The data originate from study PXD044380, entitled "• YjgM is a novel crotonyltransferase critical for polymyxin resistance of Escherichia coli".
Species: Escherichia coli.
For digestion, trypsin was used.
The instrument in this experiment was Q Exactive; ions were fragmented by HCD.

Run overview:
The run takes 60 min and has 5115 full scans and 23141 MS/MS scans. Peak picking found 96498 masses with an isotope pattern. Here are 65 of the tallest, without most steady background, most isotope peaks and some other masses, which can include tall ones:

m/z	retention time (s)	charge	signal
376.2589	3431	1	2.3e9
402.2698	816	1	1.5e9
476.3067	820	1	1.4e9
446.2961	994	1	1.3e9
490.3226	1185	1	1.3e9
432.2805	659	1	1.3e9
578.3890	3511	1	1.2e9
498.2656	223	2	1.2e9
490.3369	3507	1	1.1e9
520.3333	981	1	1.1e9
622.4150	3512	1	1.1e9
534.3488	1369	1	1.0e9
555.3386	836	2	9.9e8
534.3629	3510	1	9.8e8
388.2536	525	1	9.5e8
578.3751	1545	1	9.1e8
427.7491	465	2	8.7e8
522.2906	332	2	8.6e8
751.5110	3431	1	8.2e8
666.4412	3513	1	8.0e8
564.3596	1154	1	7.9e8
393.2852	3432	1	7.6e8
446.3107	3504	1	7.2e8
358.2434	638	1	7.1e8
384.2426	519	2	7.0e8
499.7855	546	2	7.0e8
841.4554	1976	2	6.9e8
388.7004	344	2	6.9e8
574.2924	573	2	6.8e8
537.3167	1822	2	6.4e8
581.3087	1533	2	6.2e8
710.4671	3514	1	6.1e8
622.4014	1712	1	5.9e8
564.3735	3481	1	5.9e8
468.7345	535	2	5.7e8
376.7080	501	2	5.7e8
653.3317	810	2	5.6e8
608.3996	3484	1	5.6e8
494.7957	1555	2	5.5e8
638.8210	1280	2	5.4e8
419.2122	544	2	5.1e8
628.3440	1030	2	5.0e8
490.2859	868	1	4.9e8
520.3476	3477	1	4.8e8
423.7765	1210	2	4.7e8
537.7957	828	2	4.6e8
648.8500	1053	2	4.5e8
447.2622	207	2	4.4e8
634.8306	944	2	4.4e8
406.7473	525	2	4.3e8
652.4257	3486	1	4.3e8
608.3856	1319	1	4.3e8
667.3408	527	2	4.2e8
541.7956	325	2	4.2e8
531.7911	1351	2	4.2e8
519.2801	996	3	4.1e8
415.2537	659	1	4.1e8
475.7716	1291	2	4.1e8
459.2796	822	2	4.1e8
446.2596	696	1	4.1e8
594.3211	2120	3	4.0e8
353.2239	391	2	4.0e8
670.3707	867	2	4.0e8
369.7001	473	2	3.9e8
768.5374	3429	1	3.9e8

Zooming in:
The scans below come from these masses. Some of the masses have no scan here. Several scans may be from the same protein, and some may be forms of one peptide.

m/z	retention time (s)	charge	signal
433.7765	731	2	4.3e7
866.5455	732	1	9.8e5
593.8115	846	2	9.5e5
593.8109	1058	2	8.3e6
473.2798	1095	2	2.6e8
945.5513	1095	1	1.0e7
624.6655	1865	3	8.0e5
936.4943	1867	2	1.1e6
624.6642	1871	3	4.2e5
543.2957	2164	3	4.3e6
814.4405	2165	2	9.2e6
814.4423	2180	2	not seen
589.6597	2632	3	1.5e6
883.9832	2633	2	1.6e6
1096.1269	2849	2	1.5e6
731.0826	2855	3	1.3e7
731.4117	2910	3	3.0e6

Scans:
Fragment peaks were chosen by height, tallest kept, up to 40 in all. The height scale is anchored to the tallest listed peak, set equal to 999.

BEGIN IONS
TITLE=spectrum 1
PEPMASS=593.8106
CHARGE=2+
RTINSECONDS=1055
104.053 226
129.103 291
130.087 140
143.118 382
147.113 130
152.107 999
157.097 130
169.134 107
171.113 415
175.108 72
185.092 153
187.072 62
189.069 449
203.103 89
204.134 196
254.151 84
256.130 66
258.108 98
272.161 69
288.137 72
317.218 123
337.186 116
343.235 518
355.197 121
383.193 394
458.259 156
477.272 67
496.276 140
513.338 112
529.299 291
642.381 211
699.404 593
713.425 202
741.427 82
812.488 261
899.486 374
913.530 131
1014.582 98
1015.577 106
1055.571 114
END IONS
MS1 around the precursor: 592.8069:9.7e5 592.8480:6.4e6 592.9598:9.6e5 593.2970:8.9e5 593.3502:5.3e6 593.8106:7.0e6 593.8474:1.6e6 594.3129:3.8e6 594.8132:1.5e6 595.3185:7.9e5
Ion assignments: y(1) (147.113), y(2) (343.235), y(3) (458.259), y(4) (529.299), y(5) (642.381), y(6) (713.425), y(8) (899.486), y(10) (1055.571), b(2) (189.069), b(3) (288.137), y(1)-H2O (129.103), y(1)-NH3 (130.087), internal GEA (258.108), internal ADK[Crotonyl] (383.193), internal IADK[Crotonyl] (496.276), imm. M (104.053)
Likeliest peptide: MGVGEAIADK[Crotonyl]K
Match probability: 0.90

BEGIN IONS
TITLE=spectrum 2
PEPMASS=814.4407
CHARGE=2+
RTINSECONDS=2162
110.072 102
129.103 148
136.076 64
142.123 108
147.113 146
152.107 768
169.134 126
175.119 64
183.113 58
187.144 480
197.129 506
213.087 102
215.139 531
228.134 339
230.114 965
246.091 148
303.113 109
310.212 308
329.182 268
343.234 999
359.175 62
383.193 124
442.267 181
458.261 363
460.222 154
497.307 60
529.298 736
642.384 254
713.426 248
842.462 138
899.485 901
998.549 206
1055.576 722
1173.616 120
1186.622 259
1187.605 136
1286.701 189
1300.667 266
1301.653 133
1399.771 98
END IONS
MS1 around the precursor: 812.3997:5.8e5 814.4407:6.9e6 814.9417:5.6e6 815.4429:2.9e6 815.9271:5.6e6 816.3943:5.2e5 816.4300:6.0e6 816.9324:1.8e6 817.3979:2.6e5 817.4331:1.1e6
Relative to scan 1, this peptide measures about 441.26 Da heavier. Shared peaks include scan 1's y(1), y(2), y(3), y(4), y(5), y(6), y(8) and y(10).
Ion assignments: y(1) (147.113), y(2) (343.234), y(3) (458.261), y(4) (529.298), y(5) (642.384), y(6) (713.426), y(7) (842.462), y(8) (899.485), y(9) (998.549), y(10) (1055.576), y(11) (1186.622), y(12) (1300.667), b(2) (215.139), b(4) (442.267), y(1)-H2O (129.103), b(2)-H2O (197.129), b(3)-H2O (310.212), a(2) (187.144), internal LN (228.134), internal NM (246.091), internal NMG (303.113), internal TLN (329.182), internal LNM (359.175), internal ADK[Crotonyl] (383.193), internal TLNM (460.222)
Likeliest peptide: ITLNMGVGEAIADK[Crotonyl]K
Match probability: 0.99

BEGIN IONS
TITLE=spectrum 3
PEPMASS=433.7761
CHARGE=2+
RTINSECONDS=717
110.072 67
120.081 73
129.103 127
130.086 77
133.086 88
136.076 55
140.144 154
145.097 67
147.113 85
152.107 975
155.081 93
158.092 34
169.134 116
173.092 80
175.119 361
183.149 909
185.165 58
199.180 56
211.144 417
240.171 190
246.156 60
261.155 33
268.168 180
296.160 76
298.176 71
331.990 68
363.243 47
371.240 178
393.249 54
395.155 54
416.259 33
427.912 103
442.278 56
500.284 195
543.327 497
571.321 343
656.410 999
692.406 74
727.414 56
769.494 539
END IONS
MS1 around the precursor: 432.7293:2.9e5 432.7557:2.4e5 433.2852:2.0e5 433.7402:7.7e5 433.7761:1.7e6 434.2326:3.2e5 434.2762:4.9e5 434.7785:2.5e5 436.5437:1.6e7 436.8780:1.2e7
Ion assignments: y(1) (175.119), y(2) (246.156), y(3) (442.278), y(4) (543.327), y(5) (656.410), y(6) (769.494), b(2) (211.144), y(1)-NH3 (158.092), a(2) (183.149), internal K[Crotonyl]A-CO (240.171), internal K[Crotonyl]A (268.168), internal TK[Crotonyl] (298.176)
Likeliest peptide: PLITK[Crotonyl]AR
Match probability: 0.90

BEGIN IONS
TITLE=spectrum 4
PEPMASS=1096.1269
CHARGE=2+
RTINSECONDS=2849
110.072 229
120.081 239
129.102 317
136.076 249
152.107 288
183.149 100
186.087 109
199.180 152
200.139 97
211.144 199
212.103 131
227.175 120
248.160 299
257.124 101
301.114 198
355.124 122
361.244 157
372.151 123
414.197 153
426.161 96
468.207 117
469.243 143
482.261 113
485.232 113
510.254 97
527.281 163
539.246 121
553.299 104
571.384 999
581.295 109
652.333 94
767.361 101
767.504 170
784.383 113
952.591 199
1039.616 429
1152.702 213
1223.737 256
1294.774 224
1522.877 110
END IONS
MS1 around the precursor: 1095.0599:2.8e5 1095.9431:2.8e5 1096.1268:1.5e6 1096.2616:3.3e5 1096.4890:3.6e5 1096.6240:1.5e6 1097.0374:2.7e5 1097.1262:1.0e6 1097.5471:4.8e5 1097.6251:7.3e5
Ion assignments: y(2) (248.160), y(3) (361.244), y(5) (571.384), y(6) (767.504), y(8) (952.591), y(9) (1039.616), y(10) (1152.702), y(11) (1223.737), y(12) (1294.774), y(14) (1522.877), b(2) (227.175), b(5) (527.281), b(8) (784.383), y(1)-H2O (129.102), b(5)-NH3 (510.254), b(6)-NH3 (581.295), b(7)-NH3 (652.333), b(8)-NH3 (767.361), a(2) (199.180), internal PL-CO (183.149), internal NA (186.087), internal PL (211.144), internal NAA (257.124), internal DNA (301.114), internal DNAA (372.151), internal LDNA (414.197), internal SGQK[Crotonyl] (469.243)
Likeliest peptide: LLDNAAADLAAISGQK[Crotonyl]PLITK
Match probability: 0.90

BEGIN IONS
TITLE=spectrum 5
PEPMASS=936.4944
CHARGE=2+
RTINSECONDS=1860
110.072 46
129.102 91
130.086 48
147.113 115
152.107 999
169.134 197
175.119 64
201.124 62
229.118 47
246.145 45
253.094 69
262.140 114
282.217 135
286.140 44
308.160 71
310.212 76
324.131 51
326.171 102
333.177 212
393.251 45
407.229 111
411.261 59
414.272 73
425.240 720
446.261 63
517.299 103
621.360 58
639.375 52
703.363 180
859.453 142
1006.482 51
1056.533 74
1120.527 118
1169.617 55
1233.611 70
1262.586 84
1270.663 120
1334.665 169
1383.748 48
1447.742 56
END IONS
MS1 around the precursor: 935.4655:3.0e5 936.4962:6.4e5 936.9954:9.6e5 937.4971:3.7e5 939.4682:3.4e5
Ion assignments: y(1) (147.113), y(2) (262.140), y(3) (333.177), y(4) (446.261), y(5) (517.299), y(7) (703.363), y(9) (859.453), y(10) (1006.482), y(11) (1120.527), y(12) (1233.611), y(13) (1334.665), y(14) (1447.742), b(2) (229.118), b(3) (425.240), b(5) (639.375), b(10) (1169.617), y(1)-H2O (129.102), y(1)-NH3 (130.086), y(11)-CH4SO (1056.533), y(13)-CH4SO (1270.663), y(14)-CH4SO (1383.748), b(3)-H2O (407.229), b(5)-H2O (621.360), a(2) (201.124), internal K[Crotonyl]I-CO (282.217), internal VGE (286.140), internal EK[Crotonyl]-H2O (308.160), internal K[Crotonyl]I (310.212), internal EK[Crotonyl] (326.171), internal K[Crotonyl]IT-H2O (393.251), internal K[Crotonyl]IT (411.261)
Likeliest peptide: VEK[Crotonyl]ITLNM[Oxidation]GVGEAIADK
Match probability: 0.99

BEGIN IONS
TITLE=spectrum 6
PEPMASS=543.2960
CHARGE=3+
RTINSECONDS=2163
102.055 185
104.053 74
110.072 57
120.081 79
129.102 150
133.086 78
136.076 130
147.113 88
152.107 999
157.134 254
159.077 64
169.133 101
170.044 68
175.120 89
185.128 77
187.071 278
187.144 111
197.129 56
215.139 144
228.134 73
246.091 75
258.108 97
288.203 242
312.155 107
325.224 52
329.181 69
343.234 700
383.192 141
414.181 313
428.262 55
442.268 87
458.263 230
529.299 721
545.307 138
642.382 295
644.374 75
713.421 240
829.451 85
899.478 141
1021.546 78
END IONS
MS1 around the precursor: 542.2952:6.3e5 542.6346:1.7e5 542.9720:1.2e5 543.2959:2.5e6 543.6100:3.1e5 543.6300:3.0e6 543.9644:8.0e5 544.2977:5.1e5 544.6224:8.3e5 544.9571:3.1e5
Same neutral mass as scan 2, at another charge and at about the same time. Recurring here: that scan's b(4), y(1), y(2), y(3), y(4), y(5), y(6) and y(8).
Ion assignments: y(1) (147.113), y(2) (343.234), y(3) (458.263), y(4) (529.299), y(5) (642.382), y(6) (713.421), y(8) (899.478), b(2) (215.139), b(4) (442.268), y(1)-H2O (129.102), y(2)-H2O (325.224), b(2)-H2O (197.129), a(2) (187.144), internal AI-CO (157.134), internal GE-CO (159.077), internal AI (185.128), internal GE (187.071), internal LN (228.134), internal NM (246.091), internal GEA (258.108), internal DK[Crotonyl] (312.155), internal TLN (329.181), internal ADK[Crotonyl] (383.192), imm. E (102.055), imm. M (104.053)
Likeliest peptide: ITLNMGVGEAIADK[Crotonyl]K
Match probability: 0.99

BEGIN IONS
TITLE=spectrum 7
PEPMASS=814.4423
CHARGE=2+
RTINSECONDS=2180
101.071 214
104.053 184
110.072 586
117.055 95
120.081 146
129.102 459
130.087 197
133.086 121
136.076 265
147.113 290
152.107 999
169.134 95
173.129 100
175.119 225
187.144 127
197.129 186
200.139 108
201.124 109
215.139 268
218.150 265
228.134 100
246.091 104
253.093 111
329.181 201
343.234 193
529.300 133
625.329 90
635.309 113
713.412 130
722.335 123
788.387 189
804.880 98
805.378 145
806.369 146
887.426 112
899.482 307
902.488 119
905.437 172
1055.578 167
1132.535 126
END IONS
Same precursor as scan 2 and at about the same time. Recurring here: that scan's b(2), y(1), y(2), y(4), y(6), y(8) and y(10).
Ion assignments: y(1) (147.113), y(2) (343.234), y(4) (529.300), y(6) (713.412), y(8) (899.482), y(10) (1055.578), b(2) (215.139), y(1)-H2O (129.102), y(1)-NH3 (130.087), b(2)-H2O (197.129), a(2) (187.144), internal TLN (329.181), imm. M (104.053)
Likeliest peptide: ITLNMGVGEAIADK[Crotonyl]K
Match probability: 0.99

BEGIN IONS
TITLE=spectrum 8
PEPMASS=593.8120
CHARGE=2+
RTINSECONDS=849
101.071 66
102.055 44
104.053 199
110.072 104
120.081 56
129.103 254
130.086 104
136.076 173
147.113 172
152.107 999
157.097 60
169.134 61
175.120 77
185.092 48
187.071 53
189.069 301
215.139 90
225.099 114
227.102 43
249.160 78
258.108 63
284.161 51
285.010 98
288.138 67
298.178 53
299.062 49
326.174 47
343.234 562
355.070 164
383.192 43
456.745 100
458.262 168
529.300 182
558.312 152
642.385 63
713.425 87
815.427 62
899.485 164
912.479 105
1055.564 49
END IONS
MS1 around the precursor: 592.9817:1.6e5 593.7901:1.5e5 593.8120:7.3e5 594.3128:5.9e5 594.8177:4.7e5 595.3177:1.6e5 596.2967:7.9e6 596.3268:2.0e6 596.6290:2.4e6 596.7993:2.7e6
The same precursor as scan 1, but 3 min earlier. The peaks in common include that scan's b(3), y(1), y(2), y(3), y(4), y(5), y(6) and y(8).
Ion assignments: y(1) (147.113), y(2) (343.234), y(3) (458.262), y(4) (529.300), y(5) (642.385), y(6) (713.425), y(8) (899.485), b(2) (189.069), b(3) (288.138), y(1)-H2O (129.103), y(1)-NH3 (130.086), internal GEA (258.108), internal ADK[Crotonyl] (383.192), imm. E (102.055), imm. M (104.053)
Likeliest peptide: MGVGEAIADK[Crotonyl]K
Match probability: 0.90

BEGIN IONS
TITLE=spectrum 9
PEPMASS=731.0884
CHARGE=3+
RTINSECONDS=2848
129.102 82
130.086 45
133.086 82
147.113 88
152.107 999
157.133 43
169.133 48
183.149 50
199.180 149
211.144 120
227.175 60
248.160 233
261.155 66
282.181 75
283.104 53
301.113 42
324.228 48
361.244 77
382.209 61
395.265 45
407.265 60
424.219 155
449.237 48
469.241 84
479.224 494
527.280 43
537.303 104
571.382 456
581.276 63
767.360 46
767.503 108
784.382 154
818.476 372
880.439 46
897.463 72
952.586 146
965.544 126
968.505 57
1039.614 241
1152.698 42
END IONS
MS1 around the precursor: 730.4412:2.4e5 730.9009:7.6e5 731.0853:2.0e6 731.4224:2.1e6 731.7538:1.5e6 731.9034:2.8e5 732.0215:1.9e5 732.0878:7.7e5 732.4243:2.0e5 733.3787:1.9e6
Same neutral mass as scan 4, in a different charge state and at about the same time. The peaks in common include scan 4's b(8), y(2), y(3), y(5), y(6), y(8), y(9) and y(10).
Ion assignments: y(1) (147.113), y(2) (248.160), y(3) (361.244), y(5) (571.382), y(6) (767.503), y(8) (952.586), y(9) (1039.614), y(10) (1152.698), b(2) (227.175), b(5) (527.280), b(8) (784.382), b(9) (897.463), b(10) (968.505), y(1)-H2O (129.102), y(1)-NH3 (130.086), b(8)-NH3 (767.360), b(9)-NH3 (880.439), a(2) (199.180), internal DNA (301.113), internal PLI (324.228), internal GQK[Crotonyl] (382.209), internal K[Crotonyl]PL (407.265), internal SGQK[Crotonyl] (469.241)
Likeliest peptide: LLDNAAADLAAISGQK[Crotonyl]PLITK
Match probability: 0.90

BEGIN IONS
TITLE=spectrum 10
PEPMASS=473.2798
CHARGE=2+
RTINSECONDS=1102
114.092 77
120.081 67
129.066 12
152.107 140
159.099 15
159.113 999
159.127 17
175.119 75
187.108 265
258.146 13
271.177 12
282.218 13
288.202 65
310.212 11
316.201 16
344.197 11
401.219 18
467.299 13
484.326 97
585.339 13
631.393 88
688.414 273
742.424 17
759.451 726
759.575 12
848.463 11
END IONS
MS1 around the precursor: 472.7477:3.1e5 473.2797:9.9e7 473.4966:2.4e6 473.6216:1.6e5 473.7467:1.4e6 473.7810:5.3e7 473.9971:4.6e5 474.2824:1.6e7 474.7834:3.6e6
Ion assignments: y(1) (175.119), y(2) (288.202), y(3) (484.326), y(4) (631.393), y(4)++ (316.201), y(5) (688.414), y(6) (759.451), b(2) (187.108), b(3) (258.146), y(2)-NH3 (271.177), y(3)-NH3 (467.299), y(6)-NH3 (742.424), a(2) (159.113), internal AG (129.066), internal K[Crotonyl]I-CO (282.218), internal K[Crotonyl]I (310.212), internal FK[Crotonyl] (344.197), internal GFK[Crotonyl] (401.219), imm. F (120.081)
Likeliest peptide: SVAGFK[Crotonyl]IR
Match probability: 0.99

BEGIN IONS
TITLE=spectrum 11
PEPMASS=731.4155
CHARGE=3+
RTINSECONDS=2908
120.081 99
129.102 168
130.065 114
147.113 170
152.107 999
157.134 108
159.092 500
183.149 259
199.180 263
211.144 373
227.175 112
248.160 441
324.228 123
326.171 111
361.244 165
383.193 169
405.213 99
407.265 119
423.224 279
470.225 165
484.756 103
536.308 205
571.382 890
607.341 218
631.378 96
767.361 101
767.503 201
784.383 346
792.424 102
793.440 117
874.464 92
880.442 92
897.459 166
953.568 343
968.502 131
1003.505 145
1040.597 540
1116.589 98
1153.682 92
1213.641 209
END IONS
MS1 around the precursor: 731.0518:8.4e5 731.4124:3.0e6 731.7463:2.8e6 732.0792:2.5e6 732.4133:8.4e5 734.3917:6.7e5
Ion assignments: y(1) (147.113), y(2) (248.160), y(3) (361.244), y(5) (571.382), y(6) (767.503), y(8) (953.568), y(9) (1040.597), y(10) (1153.682), b(2) (227.175), b(8) (784.383), b(9) (897.459), b(10) (968.502), y(1)-H2O (129.102), b(8)-NH3 (767.361), b(9)-NH3 (880.442), a(2) (199.180), internal PL-CO (183.149), internal PL (211.144), internal PLI (324.228), internal Q[Deamidated]K[Crotonyl] (326.171), internal GQ[Deamidated]K[Crotonyl] (383.193), internal K[Crotonyl]PL (407.265), internal Q[Deamidated]K[Crotonyl]P (423.224), internal SGQ[Deamidated]K[Crotonyl] (470.225), internal Q[Deamidated]K[Crotonyl]PL (536.308)
Likeliest peptide: LLDNAAADLAAISGQ[Deamidated]K[Crotonyl]PLITK
Match probability: 0.40

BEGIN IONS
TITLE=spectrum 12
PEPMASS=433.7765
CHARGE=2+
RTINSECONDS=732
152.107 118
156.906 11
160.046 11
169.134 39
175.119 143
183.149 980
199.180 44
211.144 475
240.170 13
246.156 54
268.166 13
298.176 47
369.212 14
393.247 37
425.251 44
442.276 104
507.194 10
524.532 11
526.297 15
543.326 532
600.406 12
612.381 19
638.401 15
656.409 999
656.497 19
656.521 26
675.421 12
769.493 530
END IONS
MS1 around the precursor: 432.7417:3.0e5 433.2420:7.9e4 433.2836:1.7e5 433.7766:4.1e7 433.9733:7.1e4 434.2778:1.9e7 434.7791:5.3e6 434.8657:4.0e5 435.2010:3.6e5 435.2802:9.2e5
The same precursor as scan 3 and at about the same time. Shared peaks include scan 3's b(2), y(1), y(2), y(3), y(4), y(5) and y(6).
Ion assignments: y(1) (175.119), y(2) (246.156), y(3) (442.276), y(4) (543.326), y(5) (656.409), y(6) (769.493), b(2) (211.144), y(3)-NH3 (425.251), y(4)-NH3 (526.297), y(5)-H2O (638.401), a(2) (183.149), internal K[Crotonyl]A-CO (240.170), internal K[Crotonyl]A (268.166), internal TK[Crotonyl] (298.176), internal TK[Crotonyl]A (369.212)
Likeliest peptide: PLITK[Crotonyl]AR
Match probability: 0.90

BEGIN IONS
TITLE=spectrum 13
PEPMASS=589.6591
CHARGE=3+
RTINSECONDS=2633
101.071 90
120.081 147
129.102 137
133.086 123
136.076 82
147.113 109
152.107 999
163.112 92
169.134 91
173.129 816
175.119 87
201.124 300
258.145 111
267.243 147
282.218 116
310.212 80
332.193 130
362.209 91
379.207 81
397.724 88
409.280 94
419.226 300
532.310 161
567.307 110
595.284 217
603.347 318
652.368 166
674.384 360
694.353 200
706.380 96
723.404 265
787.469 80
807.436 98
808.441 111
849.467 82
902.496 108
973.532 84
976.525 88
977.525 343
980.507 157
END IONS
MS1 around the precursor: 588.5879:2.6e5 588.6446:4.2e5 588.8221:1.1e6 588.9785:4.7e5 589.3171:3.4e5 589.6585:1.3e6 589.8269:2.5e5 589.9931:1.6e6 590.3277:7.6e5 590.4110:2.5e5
Ion assignments: y(1) (147.113), y(3) (332.193), y(4) (419.226), y(5) (532.310), y(6) (603.347), y(7) (674.384), y(8) (787.469), y(9) (902.496), y(10) (973.532), b(2) (310.212), b(5) (652.368), b(6) (723.404), b(6)++ (362.209), b(7)++ (397.724), b(9) (980.507), y(1)-H2O (129.102), y(2)-NH3 (258.145), b(6)-NH3 (706.380), a(1) (169.134), a(2) (282.218), imm. Q (101.071)
Likeliest peptide: K[Crotonyl]LLDNAAADLAAISGQK
Match probability: 0.90

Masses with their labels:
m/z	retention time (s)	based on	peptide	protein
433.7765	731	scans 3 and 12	PLITK[Crotonyl]AR	rplE
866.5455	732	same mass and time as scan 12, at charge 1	PLITK[Crotonyl]AR	rplE
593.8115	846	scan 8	MGVGEAIADK[Crotonyl]K	rplE
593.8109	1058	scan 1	MGVGEAIADK[Crotonyl]K	rplE
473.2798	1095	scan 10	SVAGFK[Crotonyl]IR	rplE
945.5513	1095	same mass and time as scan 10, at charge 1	SVAGFK[Crotonyl]IR	rplE
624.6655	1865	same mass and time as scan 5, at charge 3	VEK[Crotonyl]ITLNM[Oxidation]GVGEAIADK	rplE
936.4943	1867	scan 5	VEK[Crotonyl]ITLNM[Oxidation]GVGEAIADK	rplE
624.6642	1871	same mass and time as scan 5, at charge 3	VEK[Crotonyl]ITLNM[Oxidation]GVGEAIADK	rplE
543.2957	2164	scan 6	ITLNMGVGEAIADK[Crotonyl]K	rplE
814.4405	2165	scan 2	ITLNMGVGEAIADK[Crotonyl]K	rplE
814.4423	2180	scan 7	ITLNMGVGEAIADK[Crotonyl]K	rplE
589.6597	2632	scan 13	K[Crotonyl]LLDNAAADLAAISGQK	rplE
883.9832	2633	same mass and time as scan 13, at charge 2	K[Crotonyl]LLDNAAADLAAISGQK	rplE
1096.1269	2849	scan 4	LLDNAAADLAAISGQK[Crotonyl]PLITK	rplE
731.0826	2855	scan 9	LLDNAAADLAAISGQK[Crotonyl]PLITK	rplE
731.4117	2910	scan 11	LLDNAAADLAAISGQ[Deamidated]K[Crotonyl]PLITK (only a guess)	rplE, if the peptide is right

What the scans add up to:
- Scans 1, 2, 3, 4, 5, 6, 7, 8, 9, 10, 12 and 13: 7 peptides of Large ribosomal subunit protein uL5 (rplE, P62401). These scans cover residues 31-71 and 73-80 of its 179 residues. Scan 11 may belong here too.